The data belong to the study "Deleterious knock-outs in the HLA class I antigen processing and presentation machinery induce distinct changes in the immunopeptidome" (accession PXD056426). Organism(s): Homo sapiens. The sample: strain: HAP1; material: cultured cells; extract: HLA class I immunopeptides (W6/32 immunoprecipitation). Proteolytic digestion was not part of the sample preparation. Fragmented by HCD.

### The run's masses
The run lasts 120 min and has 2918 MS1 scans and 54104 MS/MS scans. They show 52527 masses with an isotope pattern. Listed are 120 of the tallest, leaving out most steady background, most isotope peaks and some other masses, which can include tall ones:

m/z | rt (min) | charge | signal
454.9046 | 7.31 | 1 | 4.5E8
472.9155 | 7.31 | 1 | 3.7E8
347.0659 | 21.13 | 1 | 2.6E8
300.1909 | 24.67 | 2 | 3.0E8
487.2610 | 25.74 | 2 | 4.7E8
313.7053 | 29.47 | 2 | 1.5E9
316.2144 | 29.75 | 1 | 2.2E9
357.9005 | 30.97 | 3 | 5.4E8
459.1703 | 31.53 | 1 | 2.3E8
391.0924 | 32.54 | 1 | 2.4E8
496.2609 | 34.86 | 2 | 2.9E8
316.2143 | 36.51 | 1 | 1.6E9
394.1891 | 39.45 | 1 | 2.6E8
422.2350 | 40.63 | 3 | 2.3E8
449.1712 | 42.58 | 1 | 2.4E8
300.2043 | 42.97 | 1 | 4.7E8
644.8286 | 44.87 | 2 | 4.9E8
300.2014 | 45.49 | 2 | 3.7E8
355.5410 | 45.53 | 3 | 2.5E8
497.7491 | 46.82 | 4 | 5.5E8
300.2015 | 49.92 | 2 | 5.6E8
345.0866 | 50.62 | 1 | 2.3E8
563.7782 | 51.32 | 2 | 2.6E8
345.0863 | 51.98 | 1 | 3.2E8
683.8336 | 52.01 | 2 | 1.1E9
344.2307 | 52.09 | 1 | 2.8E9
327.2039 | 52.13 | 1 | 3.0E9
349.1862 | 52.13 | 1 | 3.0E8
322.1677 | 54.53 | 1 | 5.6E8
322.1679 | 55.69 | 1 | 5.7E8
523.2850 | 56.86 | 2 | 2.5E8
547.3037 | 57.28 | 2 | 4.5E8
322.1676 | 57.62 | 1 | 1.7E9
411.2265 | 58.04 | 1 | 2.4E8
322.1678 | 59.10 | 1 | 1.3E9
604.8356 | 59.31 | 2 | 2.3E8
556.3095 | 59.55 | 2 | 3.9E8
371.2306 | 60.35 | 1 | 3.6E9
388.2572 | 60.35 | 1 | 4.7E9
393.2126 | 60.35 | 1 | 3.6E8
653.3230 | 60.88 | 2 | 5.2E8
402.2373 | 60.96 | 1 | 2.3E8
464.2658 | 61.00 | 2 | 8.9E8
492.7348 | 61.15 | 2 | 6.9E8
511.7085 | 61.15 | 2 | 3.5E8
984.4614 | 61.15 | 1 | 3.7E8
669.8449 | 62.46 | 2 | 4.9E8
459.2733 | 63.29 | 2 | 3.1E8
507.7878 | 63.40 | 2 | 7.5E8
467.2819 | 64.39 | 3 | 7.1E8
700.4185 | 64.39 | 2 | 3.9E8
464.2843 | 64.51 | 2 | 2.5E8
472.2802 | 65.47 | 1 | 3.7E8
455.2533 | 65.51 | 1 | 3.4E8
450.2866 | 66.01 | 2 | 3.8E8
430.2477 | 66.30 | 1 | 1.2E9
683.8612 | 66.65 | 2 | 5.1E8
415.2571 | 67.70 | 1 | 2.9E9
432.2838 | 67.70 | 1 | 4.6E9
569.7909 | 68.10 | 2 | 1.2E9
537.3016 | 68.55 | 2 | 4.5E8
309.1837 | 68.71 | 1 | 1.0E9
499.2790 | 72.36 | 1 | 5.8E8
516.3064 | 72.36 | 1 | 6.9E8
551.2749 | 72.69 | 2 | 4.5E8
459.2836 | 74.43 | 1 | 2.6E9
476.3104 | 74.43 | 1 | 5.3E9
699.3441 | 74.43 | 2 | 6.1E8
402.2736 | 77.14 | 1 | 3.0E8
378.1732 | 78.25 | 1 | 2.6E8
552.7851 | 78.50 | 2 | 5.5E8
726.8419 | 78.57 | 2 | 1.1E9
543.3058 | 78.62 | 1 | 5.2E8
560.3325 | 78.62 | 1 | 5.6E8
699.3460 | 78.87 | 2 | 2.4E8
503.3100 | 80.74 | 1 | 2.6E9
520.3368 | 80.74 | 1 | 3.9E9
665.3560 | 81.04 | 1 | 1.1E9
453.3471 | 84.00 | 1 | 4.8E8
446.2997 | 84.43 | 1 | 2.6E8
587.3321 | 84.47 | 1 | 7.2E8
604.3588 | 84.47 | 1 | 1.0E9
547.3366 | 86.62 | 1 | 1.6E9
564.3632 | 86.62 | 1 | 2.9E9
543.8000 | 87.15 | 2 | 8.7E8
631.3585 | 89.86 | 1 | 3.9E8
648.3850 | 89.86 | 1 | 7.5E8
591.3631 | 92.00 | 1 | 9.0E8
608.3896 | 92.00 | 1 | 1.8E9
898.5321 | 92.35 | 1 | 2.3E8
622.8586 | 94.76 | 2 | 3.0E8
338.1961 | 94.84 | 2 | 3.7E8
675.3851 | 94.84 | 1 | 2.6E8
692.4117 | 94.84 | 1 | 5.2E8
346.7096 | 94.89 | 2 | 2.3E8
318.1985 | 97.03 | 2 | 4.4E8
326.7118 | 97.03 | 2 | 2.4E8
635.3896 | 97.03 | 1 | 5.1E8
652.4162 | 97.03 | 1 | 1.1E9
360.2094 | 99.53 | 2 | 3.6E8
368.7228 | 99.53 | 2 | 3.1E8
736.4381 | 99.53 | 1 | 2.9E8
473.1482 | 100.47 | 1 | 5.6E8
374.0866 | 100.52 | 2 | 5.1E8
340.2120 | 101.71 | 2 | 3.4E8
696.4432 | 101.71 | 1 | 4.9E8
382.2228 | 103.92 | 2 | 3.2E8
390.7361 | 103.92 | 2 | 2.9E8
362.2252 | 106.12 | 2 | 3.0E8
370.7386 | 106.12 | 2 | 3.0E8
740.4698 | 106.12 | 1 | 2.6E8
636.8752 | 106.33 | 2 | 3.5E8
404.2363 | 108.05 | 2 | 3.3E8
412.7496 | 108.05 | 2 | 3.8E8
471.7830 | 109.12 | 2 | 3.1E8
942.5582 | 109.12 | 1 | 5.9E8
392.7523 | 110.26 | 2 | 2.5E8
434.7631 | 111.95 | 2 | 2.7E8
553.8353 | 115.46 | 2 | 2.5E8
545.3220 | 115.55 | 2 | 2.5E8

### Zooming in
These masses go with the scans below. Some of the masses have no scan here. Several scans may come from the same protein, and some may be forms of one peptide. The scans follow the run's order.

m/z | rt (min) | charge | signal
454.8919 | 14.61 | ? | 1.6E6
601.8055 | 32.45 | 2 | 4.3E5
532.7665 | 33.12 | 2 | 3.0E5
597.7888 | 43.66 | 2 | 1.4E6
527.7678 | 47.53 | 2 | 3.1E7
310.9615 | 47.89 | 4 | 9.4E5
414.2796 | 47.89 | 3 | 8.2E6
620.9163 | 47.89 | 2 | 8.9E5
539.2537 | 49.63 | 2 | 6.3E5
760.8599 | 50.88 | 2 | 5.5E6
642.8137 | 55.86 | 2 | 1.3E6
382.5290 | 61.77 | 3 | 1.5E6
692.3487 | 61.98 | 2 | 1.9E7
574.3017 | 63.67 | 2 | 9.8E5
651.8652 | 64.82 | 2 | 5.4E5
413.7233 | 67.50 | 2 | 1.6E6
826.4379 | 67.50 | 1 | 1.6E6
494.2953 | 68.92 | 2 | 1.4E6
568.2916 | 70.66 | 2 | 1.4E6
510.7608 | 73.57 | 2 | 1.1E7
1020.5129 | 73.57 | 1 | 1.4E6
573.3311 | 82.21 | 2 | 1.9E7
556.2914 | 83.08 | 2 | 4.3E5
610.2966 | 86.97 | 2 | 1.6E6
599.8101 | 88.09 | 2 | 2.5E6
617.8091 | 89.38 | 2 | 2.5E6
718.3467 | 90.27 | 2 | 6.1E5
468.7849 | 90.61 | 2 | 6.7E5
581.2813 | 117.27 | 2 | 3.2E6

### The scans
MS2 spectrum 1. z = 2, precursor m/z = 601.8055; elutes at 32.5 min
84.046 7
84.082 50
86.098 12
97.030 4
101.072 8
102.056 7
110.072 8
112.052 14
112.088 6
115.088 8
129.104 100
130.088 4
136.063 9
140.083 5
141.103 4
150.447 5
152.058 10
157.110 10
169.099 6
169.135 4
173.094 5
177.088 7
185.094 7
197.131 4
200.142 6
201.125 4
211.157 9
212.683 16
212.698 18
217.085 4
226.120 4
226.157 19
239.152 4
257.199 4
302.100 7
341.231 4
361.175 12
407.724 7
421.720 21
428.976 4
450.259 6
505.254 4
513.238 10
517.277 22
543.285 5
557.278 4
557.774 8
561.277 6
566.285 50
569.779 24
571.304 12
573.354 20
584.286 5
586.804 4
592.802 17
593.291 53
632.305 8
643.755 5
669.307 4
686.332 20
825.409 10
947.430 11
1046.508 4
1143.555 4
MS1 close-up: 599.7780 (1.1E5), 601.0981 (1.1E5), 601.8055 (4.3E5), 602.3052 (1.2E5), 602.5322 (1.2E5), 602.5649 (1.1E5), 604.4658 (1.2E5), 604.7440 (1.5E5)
Peak labels:
| m/z | ion |
|---|---|
| 177.088 | y2+ |
| 361.175 | y4+ |
| 517.277 | y5+ |
| 632.305 | y6+ |
| 947.430 | y8+ |
| 1046.508 | y9+ |
| 571.304 | b4+ |
| 686.332 | b5+ |
| 421.720 | b6++ |
| 557.278 | b9++ |
| 239.152 | b2-NH3+ |
| 669.307 | b5-NH3+ |
| 825.409 | b6-NH3+ |
| 505.254 | b8-NH3++ |
| 592.802 | precursor-H2O++ |
| 593.291 | precursor-NH3++ |
| 84.046 | immonium E-H2O |
| 102.056 | immonium E |
| 112.088 | immonium R-NH3 |
Likeliest peptide: RVWEDRPSSA
How sure: 0.99
Other contenders: none

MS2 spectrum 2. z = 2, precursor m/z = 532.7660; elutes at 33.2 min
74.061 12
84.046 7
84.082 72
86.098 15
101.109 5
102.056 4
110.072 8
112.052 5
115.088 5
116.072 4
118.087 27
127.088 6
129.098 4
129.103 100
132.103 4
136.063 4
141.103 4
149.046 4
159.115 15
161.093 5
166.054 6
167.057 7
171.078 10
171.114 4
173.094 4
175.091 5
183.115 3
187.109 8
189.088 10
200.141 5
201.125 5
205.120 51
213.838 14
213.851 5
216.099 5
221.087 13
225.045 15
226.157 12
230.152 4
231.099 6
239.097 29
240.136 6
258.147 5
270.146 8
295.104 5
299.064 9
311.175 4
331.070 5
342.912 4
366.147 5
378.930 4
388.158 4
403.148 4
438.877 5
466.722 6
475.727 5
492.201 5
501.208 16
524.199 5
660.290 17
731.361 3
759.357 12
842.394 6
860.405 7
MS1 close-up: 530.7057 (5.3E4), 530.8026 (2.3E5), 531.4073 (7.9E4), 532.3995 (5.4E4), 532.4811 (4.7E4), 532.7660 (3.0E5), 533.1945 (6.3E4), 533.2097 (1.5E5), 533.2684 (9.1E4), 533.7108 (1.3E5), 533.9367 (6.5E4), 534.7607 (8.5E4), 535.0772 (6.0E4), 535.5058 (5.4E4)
Peak labels:
| m/z | ion |
|---|---|
| 118.087 | y1+ |
| 205.120 | y2+ |
| 258.147 | b2+ |
| 660.290 | b6+ |
| 759.357 | b7+ |
| 860.405 | b8+ |
| 187.109 | y2-H2O+ |
| 240.136 | b2-H2O+ |
| 842.394 | b8-H2O+ |
| 101.109 | a1+ |
| 230.152 | a2+ |
| 731.361 | a7+ |
| 403.148 | internal-TEGD |
| 74.061 | immonium T |
| 84.046 | immonium E-H2O |
| 84.082 | immonium K-NH3 |
| 102.056 | immonium E |
Likeliest peptide: KETEGDVTSV
How sure: 0.99
Other contenders: none

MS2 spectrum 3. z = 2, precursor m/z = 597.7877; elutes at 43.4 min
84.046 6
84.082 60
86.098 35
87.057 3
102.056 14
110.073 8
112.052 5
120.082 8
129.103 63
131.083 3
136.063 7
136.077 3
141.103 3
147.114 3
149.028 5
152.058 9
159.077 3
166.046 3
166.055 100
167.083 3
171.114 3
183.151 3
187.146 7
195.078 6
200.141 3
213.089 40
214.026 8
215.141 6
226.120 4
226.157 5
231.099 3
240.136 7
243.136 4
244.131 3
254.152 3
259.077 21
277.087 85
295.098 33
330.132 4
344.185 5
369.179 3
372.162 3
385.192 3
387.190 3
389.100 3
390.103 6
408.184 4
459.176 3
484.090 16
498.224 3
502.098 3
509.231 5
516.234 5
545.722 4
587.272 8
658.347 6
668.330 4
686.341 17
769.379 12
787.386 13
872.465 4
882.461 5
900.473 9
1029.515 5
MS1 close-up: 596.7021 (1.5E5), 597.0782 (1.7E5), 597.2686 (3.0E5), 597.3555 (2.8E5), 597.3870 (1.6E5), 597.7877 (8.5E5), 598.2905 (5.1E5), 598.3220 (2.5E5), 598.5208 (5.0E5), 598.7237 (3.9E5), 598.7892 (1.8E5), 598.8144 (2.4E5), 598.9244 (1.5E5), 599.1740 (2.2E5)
Peak labels:
| m/z | ion |
|---|---|
| 166.055 | y1+ |
| 295.098 | y2+ |
| 408.184 | y3+ |
| 509.231 | y4+ |
| 387.190 | b3+ |
| 516.234 | b4+ |
| 587.272 | b5+ |
| 686.341 | b6+ |
| 787.386 | b7+ |
| 900.473 | b8+ |
| 1029.515 | b9+ |
| 231.099 | y2-CH4SO+ |
| 277.087 | y2-H2O+ |
| 344.185 | y3-CH4SO+ |
| 240.136 | b2-H2O+ |
| 369.179 | b3-H2O+ |
| 498.224 | b4-H2O+ |
| 668.330 | b6-H2O+ |
| 769.379 | b7-H2O+ |
| 385.192 | b7-H2O++ |
| 882.461 | b8-H2O+ |
| 658.347 | a6+ |
| 171.114 | internal-AV |
| 187.146 | internal-TI-CO |
| 215.141 | internal-TI |
| 243.136 | internal-IE |
| 330.132 | internal-EEA |
| 459.176 | internal-EEEA |
| 84.046 | immonium E-H2O |
| 84.082 | immonium K-NH3 |
| 86.098 | immonium L/I |
| 102.056 | immonium E |
Likeliest peptide: KEEEAVTIEM[+15.9949]
How sure: 0.99
Other contenders: none

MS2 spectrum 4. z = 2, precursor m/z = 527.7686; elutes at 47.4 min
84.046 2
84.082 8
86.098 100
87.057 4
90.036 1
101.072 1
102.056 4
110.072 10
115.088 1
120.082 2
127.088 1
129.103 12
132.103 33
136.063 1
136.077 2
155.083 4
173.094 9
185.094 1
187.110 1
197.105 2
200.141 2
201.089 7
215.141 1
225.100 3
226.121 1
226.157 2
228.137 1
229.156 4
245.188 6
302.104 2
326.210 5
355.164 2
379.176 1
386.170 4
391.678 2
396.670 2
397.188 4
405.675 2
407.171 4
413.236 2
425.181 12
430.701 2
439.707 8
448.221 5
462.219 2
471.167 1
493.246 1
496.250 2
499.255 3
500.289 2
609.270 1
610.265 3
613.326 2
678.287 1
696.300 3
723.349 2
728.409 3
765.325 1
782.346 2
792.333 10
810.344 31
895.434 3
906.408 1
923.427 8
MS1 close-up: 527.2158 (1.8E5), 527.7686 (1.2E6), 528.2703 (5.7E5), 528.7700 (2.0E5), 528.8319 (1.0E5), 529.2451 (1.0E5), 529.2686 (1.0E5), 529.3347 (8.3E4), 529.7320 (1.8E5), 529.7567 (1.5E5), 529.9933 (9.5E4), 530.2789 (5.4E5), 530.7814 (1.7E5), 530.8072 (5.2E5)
Peak labels:
| m/z | ion |
|---|---|
| 132.103 | y1+ |
| 245.188 | y2+ |
| 201.089 | b2+ |
| 425.181 | b4+ |
| 609.270 | b6+ |
| 696.300 | b7+ |
| 810.344 | b8+ |
| 405.675 | b8++ |
| 923.427 | b9+ |
| 462.219 | b9++ |
| 613.326 | y6-NH3+ |
| 407.171 | b4-H2O+ |
| 678.287 | b7-H2O+ |
| 792.333 | b8-H2O+ |
| 396.670 | b8-H2O++ |
| 906.408 | b9-NH3+ |
| 173.094 | a2+ |
| 397.188 | a4+ |
| 782.346 | a8+ |
| 895.434 | a9+ |
| 185.094 | internal-PS |
| 197.105 | internal-SH-CO |
| 200.141 | internal-NL-CO |
| 225.100 | internal-SH |
| 228.137 | internal-NL |
| 386.170 | internal-PSSN |
| 499.255 | internal-PSSNL |
| 84.046 | immonium E-H2O |
| 86.098 | immonium L/I |
| 87.057 | immonium N |
| 102.056 | immonium E |
| 110.072 | immonium H |
Likeliest peptide: AESHPSSNLL
How sure: 0.99
Other contenders: none

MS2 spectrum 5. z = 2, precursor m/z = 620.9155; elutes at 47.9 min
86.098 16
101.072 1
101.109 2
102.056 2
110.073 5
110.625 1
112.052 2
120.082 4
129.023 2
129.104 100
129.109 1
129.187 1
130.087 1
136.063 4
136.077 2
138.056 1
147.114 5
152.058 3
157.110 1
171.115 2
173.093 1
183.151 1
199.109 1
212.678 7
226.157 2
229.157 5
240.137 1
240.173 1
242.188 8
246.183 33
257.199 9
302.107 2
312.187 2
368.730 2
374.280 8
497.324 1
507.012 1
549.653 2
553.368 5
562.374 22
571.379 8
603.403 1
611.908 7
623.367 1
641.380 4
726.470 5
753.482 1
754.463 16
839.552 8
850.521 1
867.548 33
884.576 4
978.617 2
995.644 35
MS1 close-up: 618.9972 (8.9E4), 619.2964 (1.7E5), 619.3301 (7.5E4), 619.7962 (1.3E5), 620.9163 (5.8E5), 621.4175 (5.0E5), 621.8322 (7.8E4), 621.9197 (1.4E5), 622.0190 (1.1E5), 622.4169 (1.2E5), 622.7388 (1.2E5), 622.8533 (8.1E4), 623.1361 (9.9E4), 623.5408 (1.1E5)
Peak labels:
| m/z | ion |
|---|---|
| 246.183 | y2+ |
| 374.280 | y3+ |
| 497.324 | b4+ |
| 641.380 | b6+ |
| 754.463 | b7+ |
| 867.548 | b8+ |
| 995.644 | b9+ |
| 562.374 | b10++ |
| 229.157 | y2-NH3+ |
| 623.367 | b6-H2O+ |
| 312.187 | b6-H2O++ |
| 368.730 | b7-H2O++ |
| 850.521 | b8-NH3+ |
| 978.617 | b9-NH3+ |
| 553.368 | b10-H2O++ |
| 726.470 | a7+ |
| 839.552 | a8+ |
| 611.908 | precursor-H2O++ |
| 242.188 | internal-LK |
| 257.199 | internal-KK |
| 86.098 | immonium L/I |
| 101.072 | immonium Q |
| 101.109 | immonium K |
Likeliest peptide: RLVQGSILKKV
How sure: 0.99
Other contenders: none

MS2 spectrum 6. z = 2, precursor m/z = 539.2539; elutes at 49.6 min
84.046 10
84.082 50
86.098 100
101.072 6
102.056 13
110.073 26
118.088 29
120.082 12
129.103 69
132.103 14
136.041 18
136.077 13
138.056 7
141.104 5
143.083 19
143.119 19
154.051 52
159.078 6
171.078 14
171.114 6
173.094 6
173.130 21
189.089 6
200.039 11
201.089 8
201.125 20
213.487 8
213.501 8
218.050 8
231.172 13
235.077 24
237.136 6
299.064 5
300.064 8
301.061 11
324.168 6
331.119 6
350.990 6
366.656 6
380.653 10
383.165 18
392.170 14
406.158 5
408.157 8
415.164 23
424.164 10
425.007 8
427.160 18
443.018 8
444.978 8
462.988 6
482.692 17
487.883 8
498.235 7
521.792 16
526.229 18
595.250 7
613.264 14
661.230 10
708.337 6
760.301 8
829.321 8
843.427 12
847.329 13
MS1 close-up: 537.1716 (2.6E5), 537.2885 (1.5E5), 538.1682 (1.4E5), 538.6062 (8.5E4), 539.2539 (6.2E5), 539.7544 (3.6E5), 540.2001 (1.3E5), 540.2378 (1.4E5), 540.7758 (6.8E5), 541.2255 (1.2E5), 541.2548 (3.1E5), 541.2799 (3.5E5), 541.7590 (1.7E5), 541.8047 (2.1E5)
Peak labels:
| m/z | ion |
|---|---|
| 118.088 | y1+ |
| 231.172 | y2+ |
| 843.427 | y8+ |
| 235.077 | b2+ |
| 661.230 | b6+ |
| 331.119 | b6++ |
| 760.301 | b7+ |
| 380.653 | b7++ |
| 847.329 | b8+ |
| 171.078 | b2-CH4SO+ |
| 829.321 | b8-H2O+ |
| 415.164 | b8-H2O++ |
| 324.168 | internal-SHV |
| 427.160 | internal-DSSH |
| 86.098 | immonium L/I |
| 110.073 | immonium H |
Likeliest peptide: SM[+15.9949]DSSHVSLV
How sure: 0.99
Other contenders: none

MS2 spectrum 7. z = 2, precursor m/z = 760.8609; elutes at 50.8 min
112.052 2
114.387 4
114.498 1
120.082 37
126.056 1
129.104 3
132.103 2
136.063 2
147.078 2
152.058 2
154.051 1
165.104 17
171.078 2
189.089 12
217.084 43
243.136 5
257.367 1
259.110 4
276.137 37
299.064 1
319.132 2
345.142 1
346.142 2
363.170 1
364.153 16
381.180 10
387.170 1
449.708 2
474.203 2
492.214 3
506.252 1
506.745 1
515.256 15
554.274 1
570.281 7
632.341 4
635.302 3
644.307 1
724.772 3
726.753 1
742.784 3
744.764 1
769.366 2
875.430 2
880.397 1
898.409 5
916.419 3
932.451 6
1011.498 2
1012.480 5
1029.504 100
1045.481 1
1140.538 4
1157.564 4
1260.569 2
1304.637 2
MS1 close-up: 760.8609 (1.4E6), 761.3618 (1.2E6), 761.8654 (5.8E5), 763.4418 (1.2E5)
Peak labels:
| m/z | ion |
|---|---|
| 132.103 | y1+ |
| 632.341 | y5+ |
| 875.430 | y7+ |
| 932.451 | y8+ |
| 1029.504 | y9+ |
| 515.256 | y9++ |
| 1157.564 | y10+ |
| 1304.637 | y11+ |
| 217.084 | b2+ |
| 364.153 | b3+ |
| 492.214 | b4+ |
| 1045.481 | b9+ |
| 1260.569 | b11+ |
| 243.136 | y2-H2O+ |
| 1011.498 | y9-H2O+ |
| 1012.480 | y9-NH3+ |
| 506.252 | y9-H2O++ |
| 506.745 | y9-NH3++ |
| 1140.538 | y10-NH3+ |
| 570.281 | y10-H2O++ |
| 644.307 | y11-NH3++ |
| 346.142 | b3-H2O+ |
| 474.203 | b4-H2O+ |
| 189.089 | a2+ |
| 276.137 | internal-FQ |
| 345.142 | internal-SQE |
| 554.274 | internal-PGNER |
| 120.082 | immonium F |
Likeliest peptide: SEFQPGNERSQEL
How sure: 0.99
Other contenders: none

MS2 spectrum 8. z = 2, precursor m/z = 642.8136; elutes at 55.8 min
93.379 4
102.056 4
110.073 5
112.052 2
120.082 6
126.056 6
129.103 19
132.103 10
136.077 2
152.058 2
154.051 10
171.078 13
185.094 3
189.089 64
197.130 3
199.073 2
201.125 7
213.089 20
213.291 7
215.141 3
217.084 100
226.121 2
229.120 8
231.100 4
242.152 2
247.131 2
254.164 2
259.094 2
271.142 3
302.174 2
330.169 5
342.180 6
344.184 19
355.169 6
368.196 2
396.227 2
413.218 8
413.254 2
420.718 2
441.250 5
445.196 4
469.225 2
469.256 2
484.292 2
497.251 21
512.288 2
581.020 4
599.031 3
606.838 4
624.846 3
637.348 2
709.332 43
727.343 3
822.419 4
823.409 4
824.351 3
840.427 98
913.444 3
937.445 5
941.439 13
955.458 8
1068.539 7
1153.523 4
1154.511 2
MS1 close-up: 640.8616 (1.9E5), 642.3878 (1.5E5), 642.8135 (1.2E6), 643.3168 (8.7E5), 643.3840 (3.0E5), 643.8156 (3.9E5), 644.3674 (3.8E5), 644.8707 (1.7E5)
Peak labels:
| m/z | ion |
|---|---|
| 132.103 | y1+ |
| 247.131 | y2+ |
| 344.184 | y3+ |
| 840.427 | y7+ |
| 420.718 | y7++ |
| 955.458 | y8+ |
| 1068.539 | y9+ |
| 217.084 | b2+ |
| 330.169 | b3+ |
| 445.196 | b4+ |
| 941.439 | b8+ |
| 1153.523 | b10+ |
| 229.120 | y2-H2O+ |
| 822.419 | y7-H2O+ |
| 823.409 | y7-NH3+ |
| 937.445 | y8-H2O+ |
| 469.225 | y8-H2O++ |
| 199.073 | b2-H2O+ |
| 189.089 | a2+ |
| 302.174 | a3+ |
| 913.444 | a8+ |
| 185.094 | internal-DP-CO |
| 213.089 | internal-DP |
| 254.164 | internal-PR |
| 497.251 | internal-PREN |
| 709.332 | internal-PRENPD |
| 102.056 | immonium E |
| 1154.511 | b10+ 13C |
Likeliest peptide: SEIDPRENPDL
How sure: 0.99
Other contenders: none

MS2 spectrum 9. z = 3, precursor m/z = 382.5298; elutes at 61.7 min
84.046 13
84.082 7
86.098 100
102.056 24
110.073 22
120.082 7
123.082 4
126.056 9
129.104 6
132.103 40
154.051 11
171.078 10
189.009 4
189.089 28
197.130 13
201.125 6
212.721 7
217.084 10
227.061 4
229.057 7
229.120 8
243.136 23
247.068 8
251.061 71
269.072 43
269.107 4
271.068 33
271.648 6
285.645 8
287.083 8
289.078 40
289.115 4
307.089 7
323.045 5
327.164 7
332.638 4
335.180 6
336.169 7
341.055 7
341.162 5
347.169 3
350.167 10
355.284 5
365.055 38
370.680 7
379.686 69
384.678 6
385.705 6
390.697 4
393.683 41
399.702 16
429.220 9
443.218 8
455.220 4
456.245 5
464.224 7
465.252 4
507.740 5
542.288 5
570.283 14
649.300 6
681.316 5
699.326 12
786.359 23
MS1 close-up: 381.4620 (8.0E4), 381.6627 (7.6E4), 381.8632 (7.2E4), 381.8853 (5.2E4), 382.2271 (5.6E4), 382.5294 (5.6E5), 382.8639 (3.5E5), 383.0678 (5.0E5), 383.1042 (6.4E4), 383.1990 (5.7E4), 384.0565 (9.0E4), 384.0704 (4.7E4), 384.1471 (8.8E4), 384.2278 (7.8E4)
Peak labels: none
Likeliest peptide: no reliable match

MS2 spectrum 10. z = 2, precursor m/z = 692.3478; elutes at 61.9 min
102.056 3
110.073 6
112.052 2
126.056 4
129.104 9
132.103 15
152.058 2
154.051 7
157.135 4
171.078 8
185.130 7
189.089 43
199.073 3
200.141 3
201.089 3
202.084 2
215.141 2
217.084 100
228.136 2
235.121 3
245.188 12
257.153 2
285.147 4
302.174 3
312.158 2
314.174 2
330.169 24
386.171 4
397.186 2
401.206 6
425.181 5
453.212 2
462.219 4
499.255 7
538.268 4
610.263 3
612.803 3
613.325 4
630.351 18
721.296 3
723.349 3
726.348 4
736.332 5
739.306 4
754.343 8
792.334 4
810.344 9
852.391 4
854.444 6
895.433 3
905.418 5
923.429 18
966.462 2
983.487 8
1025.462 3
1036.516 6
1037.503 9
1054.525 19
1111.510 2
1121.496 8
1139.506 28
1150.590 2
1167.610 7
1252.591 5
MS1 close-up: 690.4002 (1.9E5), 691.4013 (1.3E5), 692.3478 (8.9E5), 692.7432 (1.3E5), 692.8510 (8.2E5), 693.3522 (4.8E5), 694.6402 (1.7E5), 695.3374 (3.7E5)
Against scan 4, this peptide measures about 329.16 Da heavier. The peaks in common include scan 4's y1+ and y2+. Moved by the same mass: that scan's b4+ to 754.343 (b7+ here), b7+ to 1025.462 (b10+ here), b8+ to 1139.506 (b11+ here), b9+ to 1252.591 (b12+ here).
Peak labels:
| m/z | ion |
|---|---|
| 132.103 | y1+ |
| 245.188 | y2+ |
| 630.351 | y6+ |
| 854.444 | y8+ |
| 983.487 | y9+ |
| 1054.525 | y10+ |
| 1167.610 | y11+ |
| 217.084 | b2+ |
| 330.169 | b3+ |
| 401.206 | b4+ |
| 754.343 | b7+ |
| 1025.462 | b10+ |
| 1139.506 | b11+ |
| 1252.591 | b12+ |
| 613.325 | y6-NH3+ |
| 966.462 | y9-NH3+ |
| 1036.516 | y10-H2O+ |
| 1037.503 | y10-NH3+ |
| 1150.590 | y11-NH3+ |
| 199.073 | b2-H2O+ |
| 312.158 | b3-H2O+ |
| 736.332 | b7-H2O+ |
| 1121.496 | b11-H2O+ |
| 189.089 | a2+ |
| 302.174 | a3+ |
| 726.348 | a7+ |
| 1111.510 | a11+ |
| 157.135 | internal-IA-CO |
| 185.130 | internal-IA |
| 200.141 | internal-NL-CO |
| 201.089 | internal-AE |
| 202.084 | internal-SN |
| 228.136 | internal-NL |
| 235.121 | internal-HP |
| 314.174 | internal-EIA |
| 386.171 | internal-PSSN |
| 425.181 | internal-AESH |
| 499.255 | internal-PSSNL |
| 102.056 | immonium E |
| 110.073 | immonium H |
Likeliest peptide: SEIAESHPSSNLL
How sure: 0.99
Other contenders: none

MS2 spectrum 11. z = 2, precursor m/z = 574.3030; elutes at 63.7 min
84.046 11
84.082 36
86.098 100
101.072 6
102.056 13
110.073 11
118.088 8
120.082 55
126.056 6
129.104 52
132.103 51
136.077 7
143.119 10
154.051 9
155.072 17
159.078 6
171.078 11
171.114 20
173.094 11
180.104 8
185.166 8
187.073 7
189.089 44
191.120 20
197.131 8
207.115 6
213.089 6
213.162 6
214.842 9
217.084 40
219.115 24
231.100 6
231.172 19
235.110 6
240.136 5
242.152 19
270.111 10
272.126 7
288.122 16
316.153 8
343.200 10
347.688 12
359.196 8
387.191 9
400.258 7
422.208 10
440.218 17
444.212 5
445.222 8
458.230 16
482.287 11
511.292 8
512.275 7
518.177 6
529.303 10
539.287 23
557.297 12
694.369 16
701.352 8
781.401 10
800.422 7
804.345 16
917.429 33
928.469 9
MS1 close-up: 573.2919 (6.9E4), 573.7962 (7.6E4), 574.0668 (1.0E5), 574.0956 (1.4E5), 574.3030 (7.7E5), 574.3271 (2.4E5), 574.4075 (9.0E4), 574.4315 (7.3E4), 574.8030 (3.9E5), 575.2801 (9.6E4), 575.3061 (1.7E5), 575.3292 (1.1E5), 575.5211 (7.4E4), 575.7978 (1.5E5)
Peak labels:
| m/z | ion |
|---|---|
| 132.103 | y1+ |
| 231.172 | y2+ |
| 217.084 | b2+ |
| 518.177 | b5+ |
| 804.345 | b8+ |
| 917.429 | b9+ |
| 213.162 | y2-H2O+ |
| 189.089 | a2+ |
| 400.258 | internal-KSAL |
| 84.046 | immonium E-H2O |
| 84.082 | immonium K-NH3 |
| 86.098 | immonium L/I |
| 102.056 | immonium E |
Likeliest peptide: SEGDEKSALVL
How sure: 0.99
Other contenders: none

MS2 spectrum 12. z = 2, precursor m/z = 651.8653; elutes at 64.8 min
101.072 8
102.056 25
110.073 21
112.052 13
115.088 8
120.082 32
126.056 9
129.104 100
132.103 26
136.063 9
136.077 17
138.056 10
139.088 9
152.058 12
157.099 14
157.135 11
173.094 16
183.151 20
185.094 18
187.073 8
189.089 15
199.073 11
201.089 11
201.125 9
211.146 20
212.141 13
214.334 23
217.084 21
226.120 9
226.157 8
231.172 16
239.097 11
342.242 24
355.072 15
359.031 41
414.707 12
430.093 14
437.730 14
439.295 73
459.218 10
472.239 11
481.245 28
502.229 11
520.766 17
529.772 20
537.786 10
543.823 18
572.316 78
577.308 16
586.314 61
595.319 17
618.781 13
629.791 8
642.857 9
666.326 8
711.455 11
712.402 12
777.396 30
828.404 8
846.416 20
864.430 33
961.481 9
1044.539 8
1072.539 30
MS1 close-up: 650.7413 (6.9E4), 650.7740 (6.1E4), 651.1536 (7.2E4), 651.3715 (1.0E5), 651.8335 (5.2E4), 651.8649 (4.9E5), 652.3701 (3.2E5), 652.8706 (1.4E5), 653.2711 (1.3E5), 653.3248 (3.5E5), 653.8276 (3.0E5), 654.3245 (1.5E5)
Peak labels:
| m/z | ion |
|---|---|
| 132.103 | y1+ |
| 342.242 | y3+ |
| 439.295 | y4+ |
| 543.823 | y9++ |
| 217.084 | b2+ |
| 502.229 | b4+ |
| 777.396 | b6+ |
| 864.430 | b7+ |
| 961.481 | b8+ |
| 481.245 | b8++ |
| 529.772 | b9++ |
| 586.314 | b10++ |
| 199.073 | b2-H2O+ |
| 846.416 | b7-H2O+ |
| 472.239 | b8-H2O++ |
| 520.766 | b9-H2O++ |
| 577.308 | b10-H2O++ |
| 189.089 | a2+ |
| 642.857 | precursor-H2O++ |
| 102.056 | immonium E |
| 120.082 | immonium F |
Likeliest peptide: SEERFKSPPIL
How sure: 0.99
Other contenders: none

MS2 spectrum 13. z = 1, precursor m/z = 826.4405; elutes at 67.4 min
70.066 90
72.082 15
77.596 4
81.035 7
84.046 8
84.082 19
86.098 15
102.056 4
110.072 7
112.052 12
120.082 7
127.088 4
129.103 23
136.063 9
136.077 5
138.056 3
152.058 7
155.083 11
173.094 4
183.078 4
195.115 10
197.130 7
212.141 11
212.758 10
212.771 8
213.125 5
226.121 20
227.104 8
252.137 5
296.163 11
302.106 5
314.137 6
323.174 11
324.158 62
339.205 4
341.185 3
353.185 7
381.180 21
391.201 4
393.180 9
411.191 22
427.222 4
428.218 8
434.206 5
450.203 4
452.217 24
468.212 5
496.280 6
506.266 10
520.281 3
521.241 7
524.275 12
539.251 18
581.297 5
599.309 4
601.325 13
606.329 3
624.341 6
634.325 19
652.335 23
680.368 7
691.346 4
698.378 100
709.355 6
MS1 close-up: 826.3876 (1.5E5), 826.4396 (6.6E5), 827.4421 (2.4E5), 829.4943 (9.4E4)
Peak labels:
| m/z | ion |
|---|---|
| 601.325 | y6+ |
| 698.378 | y7+ |
| 226.121 | b3+ |
| 323.174 | b4+ |
| 452.217 | b5+ |
| 539.251 | b6+ |
| 652.335 | b7+ |
| 709.355 | b8+ |
| 680.368 | y7-H2O+ |
| 434.206 | b5-H2O+ |
| 521.241 | b6-H2O+ |
| 634.325 | b7-H2O+ |
| 691.346 | b8-H2O+ |
| 624.341 | a7+ |
| 127.088 | internal-GP-CO |
| 155.083 | internal-GP |
| 195.115 | internal-PP |
| 227.104 | internal-PE |
| 252.137 | internal-GPP |
| 314.137 | internal-PES |
| 324.158 | internal-PPE |
| 381.180 | internal-GPPE |
| 411.191 | internal-PPES |
| 427.222 | internal-PESL |
| 524.275 | internal-PPESL |
| 581.297 | internal-PPESLG |
| 70.066 | immonium P |
| 72.082 | immonium V |
| 84.046 | immonium E-H2O |
| 86.098 | immonium L/I |
| 102.056 | immonium E |
Likeliest peptide: AGPPESLGV
How sure: 0.99
Other contenders: none

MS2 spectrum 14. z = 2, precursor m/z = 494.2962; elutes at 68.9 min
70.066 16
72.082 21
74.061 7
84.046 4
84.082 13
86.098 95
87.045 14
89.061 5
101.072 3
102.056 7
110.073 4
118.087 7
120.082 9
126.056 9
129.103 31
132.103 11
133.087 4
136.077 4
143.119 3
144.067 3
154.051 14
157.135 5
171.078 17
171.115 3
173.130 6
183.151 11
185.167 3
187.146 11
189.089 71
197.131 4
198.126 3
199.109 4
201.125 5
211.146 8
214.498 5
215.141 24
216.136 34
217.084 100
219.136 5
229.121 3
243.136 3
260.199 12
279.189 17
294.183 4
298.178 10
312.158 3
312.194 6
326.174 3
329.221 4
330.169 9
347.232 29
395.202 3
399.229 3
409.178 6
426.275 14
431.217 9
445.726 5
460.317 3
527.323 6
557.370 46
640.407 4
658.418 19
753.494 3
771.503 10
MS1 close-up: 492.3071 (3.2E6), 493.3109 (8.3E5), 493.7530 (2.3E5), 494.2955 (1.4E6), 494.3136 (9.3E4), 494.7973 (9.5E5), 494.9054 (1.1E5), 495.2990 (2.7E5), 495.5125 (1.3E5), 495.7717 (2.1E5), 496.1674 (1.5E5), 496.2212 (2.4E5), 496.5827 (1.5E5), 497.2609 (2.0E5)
Peak labels:
| m/z | ion |
|---|---|
| 132.103 | y1+ |
| 260.199 | y2+ |
| 347.232 | y3+ |
| 460.317 | y4+ |
| 557.370 | y5+ |
| 279.189 | y5++ |
| 658.418 | y6+ |
| 771.503 | y7+ |
| 217.084 | b2+ |
| 330.169 | b3+ |
| 431.217 | b4+ |
| 329.221 | y3-H2O+ |
| 640.407 | y6-H2O+ |
| 753.494 | y7-H2O+ |
| 312.158 | b3-H2O+ |
| 189.089 | a2+ |
| 171.115 | internal-TP-CO |
| 173.130 | internal-IS-CO |
| 183.151 | internal-PI-CO |
| 187.146 | internal-IT-CO |
| 197.131 | internal-IT-H2O |
| 198.126 | internal-SK-H2O |
| 199.109 | internal-TP |
| 201.125 | internal-IS |
| 211.146 | internal-PI |
| 215.141 | internal-IT |
| 216.136 | internal-SK |
| 243.136 | internal-EI |
| 294.183 | internal-ITP-H2O |
| 298.178 | internal-PIS |
| 312.194 | internal-ITP |
| 399.229 | internal-TPIS |
| 426.275 | internal-PISK |
| 70.066 | immonium P |
| 74.061 | immonium T |
| 84.046 | immonium E-H2O |
| 84.082 | immonium K-NH3 |
| 86.098 | immonium L/I |
| 102.056 | immonium E |
Likeliest peptide: SEITPISKL
How sure: 0.99
Other contenders: none

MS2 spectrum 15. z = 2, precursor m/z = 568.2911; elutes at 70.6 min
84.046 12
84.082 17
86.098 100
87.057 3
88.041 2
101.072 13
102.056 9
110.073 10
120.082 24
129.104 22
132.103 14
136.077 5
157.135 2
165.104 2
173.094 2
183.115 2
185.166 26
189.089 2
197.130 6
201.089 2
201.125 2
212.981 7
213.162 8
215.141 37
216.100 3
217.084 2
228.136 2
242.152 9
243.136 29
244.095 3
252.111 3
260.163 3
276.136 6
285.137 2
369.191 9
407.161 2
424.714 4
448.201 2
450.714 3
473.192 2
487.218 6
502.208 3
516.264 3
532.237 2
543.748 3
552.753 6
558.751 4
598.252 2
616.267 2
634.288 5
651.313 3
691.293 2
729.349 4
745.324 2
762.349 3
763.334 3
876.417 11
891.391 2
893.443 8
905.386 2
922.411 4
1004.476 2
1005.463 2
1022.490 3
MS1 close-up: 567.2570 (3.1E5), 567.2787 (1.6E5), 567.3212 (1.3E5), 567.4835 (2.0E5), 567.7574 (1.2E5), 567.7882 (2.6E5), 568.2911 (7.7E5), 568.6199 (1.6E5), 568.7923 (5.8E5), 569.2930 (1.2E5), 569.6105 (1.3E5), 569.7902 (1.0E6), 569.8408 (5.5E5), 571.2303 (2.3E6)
Peak labels:
| m/z | ion |
|---|---|
| 132.103 | y1+ |
| 260.163 | y2+ |
| 893.443 | y8+ |
| 1022.490 | y9+ |
| 243.136 | b2+ |
| 473.192 | b4+ |
| 729.349 | b7+ |
| 876.417 | b8+ |
| 1004.476 | b9+ |
| 242.152 | y2-H2O+ |
| 1005.463 | y9-NH3+ |
| 215.141 | a2+ |
| 276.136 | internal-FQ |
| 84.046 | immonium E-H2O |
| 84.082 | immonium K-NH3 |
| 86.098 | immonium L/I |
| 88.041 | immonium D |
| 101.072 | immonium Q |
| 102.056 | immonium E |
| 120.082 | immonium F |
Likeliest peptide: LEDDKGAFQL
How sure: 0.99
Other contenders: none

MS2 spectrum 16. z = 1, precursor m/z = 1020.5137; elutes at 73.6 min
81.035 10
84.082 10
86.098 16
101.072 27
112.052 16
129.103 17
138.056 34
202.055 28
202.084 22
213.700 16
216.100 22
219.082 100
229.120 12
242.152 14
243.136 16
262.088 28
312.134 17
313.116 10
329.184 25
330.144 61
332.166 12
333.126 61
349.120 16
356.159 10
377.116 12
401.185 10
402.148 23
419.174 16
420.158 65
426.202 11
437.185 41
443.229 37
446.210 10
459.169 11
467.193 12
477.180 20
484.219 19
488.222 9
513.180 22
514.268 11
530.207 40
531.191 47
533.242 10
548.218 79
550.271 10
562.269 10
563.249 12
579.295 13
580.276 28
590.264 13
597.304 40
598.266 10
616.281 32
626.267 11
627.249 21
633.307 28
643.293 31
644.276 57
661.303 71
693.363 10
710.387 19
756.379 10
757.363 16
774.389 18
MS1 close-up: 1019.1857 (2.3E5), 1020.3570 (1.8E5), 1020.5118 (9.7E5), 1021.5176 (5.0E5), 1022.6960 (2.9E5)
Peak labels:
| m/z | ion |
|---|---|
| 219.082 | b2+ |
| 333.126 | b3+ |
| 420.158 | b4+ |
| 548.218 | b5+ |
| 661.303 | b6+ |
| 774.389 | b7+ |
| 229.120 | y2-H2O+ |
| 356.159 | b4-CH4SO+ |
| 402.148 | b4-H2O+ |
| 484.219 | b5-CH4SO+ |
| 530.207 | b5-H2O+ |
| 531.191 | b5-NH3+ |
| 597.304 | b6-CH4SO+ |
| 643.293 | b6-H2O+ |
| 644.276 | b6-NH3+ |
| 710.387 | b7-CH4SO+ |
| 756.379 | b7-H2O+ |
| 757.363 | b7-NH3+ |
| 633.307 | a6+ |
| 202.084 | internal-NS |
| 216.100 | internal-SQ |
| 242.152 | internal-QI |
| 243.136 | internal-LE |
| 262.088 | internal-M[+15.9949]N |
| 312.134 | internal-NSQ-H2O |
| 329.184 | internal-SQI |
| 330.144 | internal-NSQ |
| 349.120 | internal-M[+15.9949]NS |
| 443.229 | internal-NSQI |
| 477.180 | internal-M[+15.9949]NSQ |
| 86.098 | immonium L/I |
| 101.072 | immonium Q |
Likeliest peptide: AM[+15.9949]NSQILEV
How sure: 0.99
Other contenders: none

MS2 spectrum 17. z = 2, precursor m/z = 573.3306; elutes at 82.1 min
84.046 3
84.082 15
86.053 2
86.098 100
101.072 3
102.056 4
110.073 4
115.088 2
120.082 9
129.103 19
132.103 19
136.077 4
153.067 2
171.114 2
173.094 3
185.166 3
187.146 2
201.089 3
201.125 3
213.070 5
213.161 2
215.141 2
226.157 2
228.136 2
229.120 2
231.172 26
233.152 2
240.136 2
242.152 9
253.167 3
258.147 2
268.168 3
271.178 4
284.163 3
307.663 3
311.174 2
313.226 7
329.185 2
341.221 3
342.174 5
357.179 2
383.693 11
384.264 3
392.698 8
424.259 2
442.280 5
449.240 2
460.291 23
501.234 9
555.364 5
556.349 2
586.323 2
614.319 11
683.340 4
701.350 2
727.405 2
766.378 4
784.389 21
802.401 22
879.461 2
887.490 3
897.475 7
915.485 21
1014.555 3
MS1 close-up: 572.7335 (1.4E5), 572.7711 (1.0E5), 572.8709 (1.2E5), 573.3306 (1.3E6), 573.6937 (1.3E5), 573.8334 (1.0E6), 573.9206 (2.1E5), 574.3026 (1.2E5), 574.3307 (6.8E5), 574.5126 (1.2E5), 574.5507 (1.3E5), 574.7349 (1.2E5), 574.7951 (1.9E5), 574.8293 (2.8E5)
Peak labels:
| m/z | ion |
|---|---|
| 132.103 | y1+ |
| 231.172 | y2+ |
| 258.147 | b2+ |
| 501.234 | b5+ |
| 614.319 | b6+ |
| 307.663 | b6++ |
| 701.350 | b7+ |
| 802.401 | b8+ |
| 915.485 | b9+ |
| 1014.555 | b10+ |
| 213.161 | y2-H2O+ |
| 240.136 | b2-H2O+ |
| 683.340 | b7-H2O+ |
| 342.174 | b7-H2O++ |
| 784.389 | b8-H2O+ |
| 392.698 | b8-H2O++ |
| 897.475 | b9-H2O+ |
| 449.240 | b9-H2O++ |
| 586.323 | a6+ |
| 887.490 | a9+ |
| 187.146 | internal-TI-CO |
| 201.125 | internal-IS |
| 215.141 | internal-TI |
| 242.152 | internal-GAI |
| 329.185 | internal-GAIS |
| 357.179 | internal-DGAI |
| 84.046 | immonium E-H2O |
| 84.082 | immonium K-NH3 |
| 86.098 | immonium L/I |
| 102.056 | immonium E |
Likeliest peptide: KEDGAISTIVL
How sure: 0.99
Other contenders: none

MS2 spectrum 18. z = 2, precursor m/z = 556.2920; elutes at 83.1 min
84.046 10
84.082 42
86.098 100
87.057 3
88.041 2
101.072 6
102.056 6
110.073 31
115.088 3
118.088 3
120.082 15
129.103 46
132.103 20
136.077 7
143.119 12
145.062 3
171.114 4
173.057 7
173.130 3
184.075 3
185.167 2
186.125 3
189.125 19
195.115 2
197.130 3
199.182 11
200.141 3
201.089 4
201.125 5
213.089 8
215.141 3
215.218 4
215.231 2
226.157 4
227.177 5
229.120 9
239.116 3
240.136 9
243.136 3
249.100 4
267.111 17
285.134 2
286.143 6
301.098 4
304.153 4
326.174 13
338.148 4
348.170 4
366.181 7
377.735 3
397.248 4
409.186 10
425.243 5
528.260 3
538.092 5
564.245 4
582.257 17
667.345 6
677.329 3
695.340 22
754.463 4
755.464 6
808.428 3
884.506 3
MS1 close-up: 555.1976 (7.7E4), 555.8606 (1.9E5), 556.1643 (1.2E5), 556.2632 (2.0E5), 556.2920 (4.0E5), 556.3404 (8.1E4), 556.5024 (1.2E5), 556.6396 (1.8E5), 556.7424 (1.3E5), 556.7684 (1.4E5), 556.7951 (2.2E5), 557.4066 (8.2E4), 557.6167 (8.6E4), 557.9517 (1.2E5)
Peak labels:
| m/z | ion |
|---|---|
| 132.103 | y1+ |
| 189.125 | y2+ |
| 304.153 | y3+ |
| 267.111 | b2+ |
| 366.181 | b3+ |
| 582.257 | b5+ |
| 695.340 | b6+ |
| 808.428 | b7+ |
| 171.114 | y2-H2O+ |
| 286.143 | y3-H2O+ |
| 249.100 | b2-H2O+ |
| 564.245 | b5-H2O+ |
| 677.329 | b6-H2O+ |
| 239.116 | a2+ |
| 667.345 | a6+ |
| 145.062 | internal-DG-CO |
| 173.057 | internal-DG |
| 199.182 | internal-II-CO |
| 201.125 | internal-EV-CO |
| 215.141 | internal-EI-CO |
| 227.177 | internal-II |
| 229.120 | internal-EV |
| 243.136 | internal-EI |
| 84.046 | immonium E-H2O |
| 86.098 | immonium L/I |
| 88.041 | immonium D |
| 102.056 | immonium E |
| 110.073 | immonium H |
Likeliest peptide: HEVSEIIDGL
How sure: 0.99
Other contenders: none

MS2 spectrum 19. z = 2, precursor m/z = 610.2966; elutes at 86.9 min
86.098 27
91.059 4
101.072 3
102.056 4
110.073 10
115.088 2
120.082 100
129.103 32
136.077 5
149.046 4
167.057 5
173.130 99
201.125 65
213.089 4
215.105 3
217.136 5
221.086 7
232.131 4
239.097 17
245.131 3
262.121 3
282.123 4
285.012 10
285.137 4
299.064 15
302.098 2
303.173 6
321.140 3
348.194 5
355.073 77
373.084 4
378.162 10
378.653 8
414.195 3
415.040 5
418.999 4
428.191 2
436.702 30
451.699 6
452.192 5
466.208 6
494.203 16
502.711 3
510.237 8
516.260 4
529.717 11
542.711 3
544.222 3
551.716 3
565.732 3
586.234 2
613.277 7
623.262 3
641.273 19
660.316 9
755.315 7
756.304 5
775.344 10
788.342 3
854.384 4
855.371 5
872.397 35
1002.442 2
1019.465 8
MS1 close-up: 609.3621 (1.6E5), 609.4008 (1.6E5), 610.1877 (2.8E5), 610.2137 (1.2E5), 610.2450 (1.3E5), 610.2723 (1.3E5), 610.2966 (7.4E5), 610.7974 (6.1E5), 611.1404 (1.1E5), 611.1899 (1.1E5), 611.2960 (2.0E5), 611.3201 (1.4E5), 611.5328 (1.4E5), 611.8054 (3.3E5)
Peak labels:
| m/z | ion |
|---|---|
| 232.131 | y2+ |
| 516.260 | y4+ |
| 660.316 | y6+ |
| 775.344 | y7+ |
| 872.397 | y8+ |
| 436.702 | y8++ |
| 1019.465 | y9+ |
| 510.237 | y9++ |
| 201.125 | b2+ |
| 348.194 | b3+ |
| 215.105 | y2-NH3+ |
| 854.384 | y8-H2O+ |
| 855.371 | y8-NH3+ |
| 428.191 | y8-NH3++ |
| 1002.442 | y9-NH3+ |
| 173.130 | a2+ |
| 213.089 | internal-PD |
| 217.136 | internal-FP-CO |
| 245.131 | internal-FP |
| 262.121 | internal-FN |
| 282.123 | internal-SGH |
| 285.137 | internal-HF |
| 494.203 | internal-PDSGH |
| 641.273 | internal-PDSGHF |
| 86.098 | immonium L/I |
| 110.073 | immonium H |
| 120.082 | immonium F |
Likeliest peptide: SIFPDSGHFNV
How sure: 0.99
Other contenders: none

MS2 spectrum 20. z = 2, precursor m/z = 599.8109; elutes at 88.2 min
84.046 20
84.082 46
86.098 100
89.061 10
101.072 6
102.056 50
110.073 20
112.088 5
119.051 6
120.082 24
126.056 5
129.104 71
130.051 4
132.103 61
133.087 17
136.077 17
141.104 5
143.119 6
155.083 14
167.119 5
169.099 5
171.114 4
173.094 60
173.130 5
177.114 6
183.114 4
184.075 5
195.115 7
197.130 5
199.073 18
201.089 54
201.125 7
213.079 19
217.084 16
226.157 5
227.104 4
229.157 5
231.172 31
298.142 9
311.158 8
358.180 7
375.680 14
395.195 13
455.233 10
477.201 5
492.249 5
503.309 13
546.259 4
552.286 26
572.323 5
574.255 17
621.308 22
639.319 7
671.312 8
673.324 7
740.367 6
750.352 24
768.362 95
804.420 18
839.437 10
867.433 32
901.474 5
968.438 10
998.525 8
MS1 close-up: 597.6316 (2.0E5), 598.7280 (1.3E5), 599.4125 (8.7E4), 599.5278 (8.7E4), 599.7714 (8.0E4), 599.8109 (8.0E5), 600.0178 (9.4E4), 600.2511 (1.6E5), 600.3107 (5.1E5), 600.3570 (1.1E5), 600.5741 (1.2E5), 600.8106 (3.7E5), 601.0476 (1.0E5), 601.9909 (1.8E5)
Peak labels:
| m/z | ion |
|---|---|
| 132.103 | y1+ |
| 231.172 | y2+ |
| 804.420 | y7+ |
| 901.474 | y8+ |
| 998.525 | y9+ |
| 201.089 | b2+ |
| 298.142 | b3+ |
| 395.195 | b4+ |
| 492.249 | b5+ |
| 968.438 | b9+ |
| 173.094 | a2+ |
| 358.180 | internal-PPY |
| 455.233 | internal-PPPY |
| 477.201 | internal-PYSE |
| 552.286 | internal-PPPPY |
| 574.255 | internal-PPYSE |
| 639.319 | internal-PPPPYS |
| 671.312 | internal-PPPYSE |
| 673.324 | internal-PPYSEV |
| 84.046 | immonium E-H2O |
| 86.098 | immonium L/I |
| 102.056 | immonium E |
| 136.077 | immonium Y |
Likeliest peptide: AEPPPPYSEVL
How sure: 0.99
Other contenders: none

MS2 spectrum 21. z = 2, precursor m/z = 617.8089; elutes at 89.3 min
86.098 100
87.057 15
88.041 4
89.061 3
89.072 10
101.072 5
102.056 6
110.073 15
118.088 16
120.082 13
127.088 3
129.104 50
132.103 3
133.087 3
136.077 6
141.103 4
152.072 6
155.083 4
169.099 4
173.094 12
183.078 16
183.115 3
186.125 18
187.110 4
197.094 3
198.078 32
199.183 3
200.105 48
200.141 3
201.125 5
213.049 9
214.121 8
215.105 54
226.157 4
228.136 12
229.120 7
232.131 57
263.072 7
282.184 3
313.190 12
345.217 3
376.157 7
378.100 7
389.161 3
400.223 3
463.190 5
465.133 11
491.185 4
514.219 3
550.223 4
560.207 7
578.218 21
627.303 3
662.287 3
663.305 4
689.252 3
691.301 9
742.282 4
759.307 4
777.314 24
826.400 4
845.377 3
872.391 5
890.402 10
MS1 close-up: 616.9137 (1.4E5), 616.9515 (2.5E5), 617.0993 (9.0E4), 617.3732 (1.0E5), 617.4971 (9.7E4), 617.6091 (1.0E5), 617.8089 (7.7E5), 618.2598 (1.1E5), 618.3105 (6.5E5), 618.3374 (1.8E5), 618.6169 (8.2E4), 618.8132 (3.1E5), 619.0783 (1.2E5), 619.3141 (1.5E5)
Peak labels:
| m/z | ion |
|---|---|
| 118.088 | y1+ |
| 232.131 | y2+ |
| 345.217 | y3+ |
| 200.105 | b2+ |
| 313.190 | b3+ |
| 400.223 | b4+ |
| 662.287 | b6+ |
| 777.314 | b7+ |
| 890.402 | b8+ |
| 214.121 | y2-H2O+ |
| 215.105 | y2-NH3+ |
| 183.078 | b2-NH3+ |
| 759.307 | b7-H2O+ |
| 826.400 | b8-CH4SO+ |
| 872.391 | b8-H2O+ |
| 183.115 | internal-LS-H2O |
| 200.141 | internal-IN-CO |
| 201.125 | internal-LS |
| 228.136 | internal-IN |
| 229.120 | internal-DL |
| 263.072 | internal-DM[+15.9949] |
| 376.157 | internal-M[+15.9949]DL |
| 378.100 | internal-DM[+15.9949]D |
| 463.190 | internal-LSDM[+15.9949] |
| 465.133 | internal-SDM[+15.9949]D |
| 491.185 | internal-DM[+15.9949]DL |
| 86.098 | immonium L/I |
| 87.057 | immonium N |
| 88.041 | immonium D |
| 101.072 | immonium Q |
Likeliest peptide: AQLSDM[+15.9949]DLINV
How sure: 0.99
Other contenders: none

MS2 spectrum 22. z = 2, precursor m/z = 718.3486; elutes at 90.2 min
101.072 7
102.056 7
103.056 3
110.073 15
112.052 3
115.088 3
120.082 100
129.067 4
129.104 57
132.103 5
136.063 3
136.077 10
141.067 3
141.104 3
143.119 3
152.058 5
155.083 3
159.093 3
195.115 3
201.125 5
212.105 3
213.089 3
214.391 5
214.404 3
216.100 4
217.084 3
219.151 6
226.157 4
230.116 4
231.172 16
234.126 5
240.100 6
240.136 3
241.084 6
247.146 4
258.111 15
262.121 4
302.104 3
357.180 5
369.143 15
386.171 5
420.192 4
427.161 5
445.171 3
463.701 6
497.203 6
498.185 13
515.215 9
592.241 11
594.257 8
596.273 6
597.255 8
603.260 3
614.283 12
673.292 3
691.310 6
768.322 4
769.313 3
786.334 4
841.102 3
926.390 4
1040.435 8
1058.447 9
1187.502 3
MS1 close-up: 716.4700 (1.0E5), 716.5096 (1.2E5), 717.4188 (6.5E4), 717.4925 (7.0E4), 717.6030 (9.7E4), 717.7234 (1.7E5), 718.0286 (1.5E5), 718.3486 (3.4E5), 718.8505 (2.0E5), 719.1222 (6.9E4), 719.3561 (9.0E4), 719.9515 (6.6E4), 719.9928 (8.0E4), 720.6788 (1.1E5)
Peak labels:
| m/z | ion |
|---|---|
| 132.103 | y1+ |
| 231.172 | y2+ |
| 258.111 | b2+ |
| 386.171 | b3+ |
| 515.215 | b4+ |
| 614.283 | b5+ |
| 786.334 | b7+ |
| 1058.447 | b10+ |
| 240.100 | b2-H2O+ |
| 241.084 | b2-NH3+ |
| 369.143 | b3-NH3+ |
| 497.203 | b4-H2O+ |
| 498.185 | b4-NH3+ |
| 596.273 | b5-H2O+ |
| 597.255 | b5-NH3+ |
| 768.322 | b7-H2O+ |
| 769.313 | b7-NH3+ |
| 926.390 | b9-H2O+ |
| 1040.435 | b10-H2O+ |
| 1187.502 | b11-H2O+ |
| 101.072 | a1+ |
| 230.116 | a2+ |
| 216.100 | internal-TN |
| 219.151 | internal-FV-CO |
| 234.126 | internal-NF-CO |
| 247.146 | internal-FV |
| 262.121 | internal-NF |
| 357.180 | internal-QEV |
| 420.192 | internal-GTNF |
| 102.056 | immonium E |
| 120.082 | immonium F |
Likeliest peptide: QEQEVGDGTNFVL
How sure: 0.99
Other contenders: none

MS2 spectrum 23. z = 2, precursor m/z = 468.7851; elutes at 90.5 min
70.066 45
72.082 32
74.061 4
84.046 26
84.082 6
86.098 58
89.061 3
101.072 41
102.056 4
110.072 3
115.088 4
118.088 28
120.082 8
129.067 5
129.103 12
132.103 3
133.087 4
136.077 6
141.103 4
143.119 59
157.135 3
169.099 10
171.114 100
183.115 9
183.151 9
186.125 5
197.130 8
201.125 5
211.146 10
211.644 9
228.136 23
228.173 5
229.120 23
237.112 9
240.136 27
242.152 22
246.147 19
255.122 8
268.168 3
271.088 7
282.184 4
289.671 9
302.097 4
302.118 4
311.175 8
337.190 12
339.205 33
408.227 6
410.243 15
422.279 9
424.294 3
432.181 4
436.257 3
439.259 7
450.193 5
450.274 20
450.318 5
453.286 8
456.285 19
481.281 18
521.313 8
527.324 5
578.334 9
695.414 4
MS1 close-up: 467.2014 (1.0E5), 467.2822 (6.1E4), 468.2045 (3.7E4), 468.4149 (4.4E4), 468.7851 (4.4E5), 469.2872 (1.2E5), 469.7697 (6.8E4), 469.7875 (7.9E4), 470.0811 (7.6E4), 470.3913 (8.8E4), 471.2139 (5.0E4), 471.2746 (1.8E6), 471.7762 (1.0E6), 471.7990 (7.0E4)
Peak labels:
| m/z | ion |
|---|---|
| 118.088 | y1+ |
| 246.147 | y2+ |
| 456.285 | y4+ |
| 527.324 | y5+ |
| 695.414 | y7+ |
| 171.114 | b2+ |
| 242.152 | b3+ |
| 339.205 | b4+ |
| 410.243 | b5+ |
| 481.281 | b6+ |
| 578.334 | b7+ |
| 228.136 | y2-H2O+ |
| 229.120 | y2-NH3+ |
| 439.259 | y4-NH3+ |
| 143.119 | a2+ |
| 453.286 | a6+ |
| 141.103 | internal-AP-CO |
| 169.099 | internal-AP |
| 183.151 | internal-PL-CO |
| 211.146 | internal-PL |
| 240.136 | internal-APA |
| 282.184 | internal-LAP |
| 311.175 | internal-APAA |
| 337.190 | internal-PAAP |
| 450.274 | internal-PAAPL |
| 70.066 | immonium P |
| 72.082 | immonium V |
| 84.046 | immonium Q-NH3 |
| 86.098 | immonium L/I |
| 101.072 | immonium Q |
Likeliest peptide: GLAPAAPLQV
How sure: 0.99
Other contenders: none

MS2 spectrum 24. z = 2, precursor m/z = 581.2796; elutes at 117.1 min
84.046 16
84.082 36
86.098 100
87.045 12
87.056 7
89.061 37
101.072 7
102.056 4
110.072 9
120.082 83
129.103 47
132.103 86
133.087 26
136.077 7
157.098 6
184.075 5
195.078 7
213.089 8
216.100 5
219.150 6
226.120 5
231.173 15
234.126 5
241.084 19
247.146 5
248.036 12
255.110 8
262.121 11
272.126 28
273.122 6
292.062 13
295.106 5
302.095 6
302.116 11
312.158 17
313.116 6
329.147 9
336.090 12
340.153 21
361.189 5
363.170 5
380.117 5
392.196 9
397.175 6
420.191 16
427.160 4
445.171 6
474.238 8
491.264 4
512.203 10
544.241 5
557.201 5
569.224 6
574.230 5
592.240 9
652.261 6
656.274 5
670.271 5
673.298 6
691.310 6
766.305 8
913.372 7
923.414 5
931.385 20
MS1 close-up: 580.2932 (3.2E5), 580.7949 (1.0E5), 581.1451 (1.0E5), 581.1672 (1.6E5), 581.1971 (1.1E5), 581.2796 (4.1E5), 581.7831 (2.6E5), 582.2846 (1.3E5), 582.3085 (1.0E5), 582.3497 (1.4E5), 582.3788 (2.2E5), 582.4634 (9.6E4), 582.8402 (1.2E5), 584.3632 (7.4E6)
Compared with scan 22, this peptide measures about 274.14 Da lighter. Shared peaks include that scan's y1+ and y2+. Shifted by that mass: scan 22's b4+ to 241.084 (b2+ here), b5+ to 340.153 (b3+ here), b7+ to 512.203 (b5+ here).
Peak labels:
| m/z | ion |
|---|---|
| 132.103 | y1+ |
| 231.173 | y2+ |
| 241.084 | b2+ |
| 340.153 | b3+ |
| 397.175 | b4+ |
| 512.203 | b5+ |
| 569.224 | b6+ |
| 670.271 | b7+ |
| 931.385 | b9+ |
| 652.261 | b7-H2O+ |
| 766.305 | b8-H2O+ |
| 913.372 | b9-H2O+ |
| 84.046 | a1+ |
| 213.089 | a2+ |
| 312.158 | a3+ |
| 129.103 | internal-VG-CO |
| 157.098 | internal-VG |
| 216.100 | internal-TN |
| 219.150 | internal-FV-CO |
| 234.126 | internal-NF-CO |
| 247.146 | internal-FV |
| 255.110 | internal-GTN-H2O |
| 262.121 | internal-NF |
| 272.126 | internal-VGD |
| 273.122 | internal-GTN |
| 329.147 | internal-VGDG |
| 361.189 | internal-NFV |
| 363.170 | internal-TNF |
| 420.191 | internal-GTNF |
| 86.098 | immonium L/I |
| 87.056 | immonium N |
| 101.072 | immonium Q |
| 102.056 | immonium E |
| 120.082 | immonium F |
Likeliest peptide: [-17.0265]-QEVGDGTNFVL
How sure: 0.99
Other contenders: none

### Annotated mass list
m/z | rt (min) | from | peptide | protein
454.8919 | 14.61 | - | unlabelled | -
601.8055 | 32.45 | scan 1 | RVWEDRPSSA | NCOR2
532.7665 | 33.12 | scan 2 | KETEGDVTSV | CCT8
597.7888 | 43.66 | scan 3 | KEEEAVTIEM[+15.9949] | PCNA
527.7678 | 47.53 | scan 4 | AESHPSSNLL | AP1B1
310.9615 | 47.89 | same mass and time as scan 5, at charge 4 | RLVQGSILKKV | PCNA
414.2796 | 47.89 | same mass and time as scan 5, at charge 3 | RLVQGSILKKV | PCNA
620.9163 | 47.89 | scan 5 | RLVQGSILKKV | PCNA
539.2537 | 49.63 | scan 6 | SM[+15.9949]DSSHVSLV | PCNA
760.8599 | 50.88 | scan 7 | SEFQPGNERSQEL | NCOR2
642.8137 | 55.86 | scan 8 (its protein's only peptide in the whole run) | SEIDPRENPDL | TTC4 (rests on one peptide)
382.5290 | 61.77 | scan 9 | unlabelled | -
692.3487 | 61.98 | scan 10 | SEIAESHPSSNLL | AP1B1
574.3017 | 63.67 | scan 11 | SEGDEKSALVL | ZNF292
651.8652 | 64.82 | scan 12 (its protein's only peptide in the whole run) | SEERFKSPPIL | PRKAB2 (rests on one peptide)
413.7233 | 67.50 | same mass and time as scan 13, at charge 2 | AGPPESLGV | NCOR2
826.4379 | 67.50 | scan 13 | AGPPESLGV | NCOR2
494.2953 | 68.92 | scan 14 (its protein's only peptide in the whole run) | SEITPISKL | SUCO (rests on one peptide)
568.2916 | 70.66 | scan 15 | LEDDKGAFQL | FBXO5
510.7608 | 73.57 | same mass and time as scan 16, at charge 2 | AM[+15.9949]NSQILEV | ZNF292
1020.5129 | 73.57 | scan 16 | AM[+15.9949]NSQILEV | ZNF292
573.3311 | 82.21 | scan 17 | KEDGAISTIVL | CCT8
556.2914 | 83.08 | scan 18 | HEVSEIIDGL | NCOR2
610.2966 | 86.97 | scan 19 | SIFPDSGHFNV | CCT8
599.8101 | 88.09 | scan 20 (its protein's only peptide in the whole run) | AEPPPPYSEVL | PRR7 (rests on one peptide)
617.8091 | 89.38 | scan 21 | AQLSDM[+15.9949]DLINV | FBXO5
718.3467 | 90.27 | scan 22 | QEQEVGDGTNFVL | CCT8
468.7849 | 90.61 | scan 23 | GLAPAAPLQV | AP1B1
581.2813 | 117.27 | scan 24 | [-17.0265]-QEVGDGTNFVL | CCT8

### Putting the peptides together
- Scans 1, 7, 13 and 18: 4 peptides of Nuclear receptor corepressor 2 (NCOR2, Q9Y618). These scans cover residues 70-82, 370-379, 1178-1186 and 2445-2454 of its 2514 residues.
- Scans 2, 17, 19, 22 and 24: 5 peptides of T-complex protein 1 subunit theta (CCT8, P50990). These scans cover residues 93-105, 189-199, 225-234 and 367-377 of its 548 residues.
- Scans 3, 5 and 6: 3 peptides of Proliferating cell nuclear antigen (PCNA, P12004). These scans cover residues 5-15, 39-48 and 190-199 of its 261 residues.
- Scans 4, 10 and 23: 3 peptides of AP-1 complex subunit beta-1 (AP1B1, Q10567). These scans cover residues 185-197 and 772-781 of its 949 residues.
- Scans 11 and 16: 2 peptides of Zinc finger protein 292 (ZNF292, O60281). These scans cover residues 265-275 and 1765-1773 of its 2723 residues.
- Scans 15 and 21: 2 peptides of F-box only protein 5 (FBXO5, Q9UKT4). These scans cover residues 264-274 and 285-294 of its 447 residues.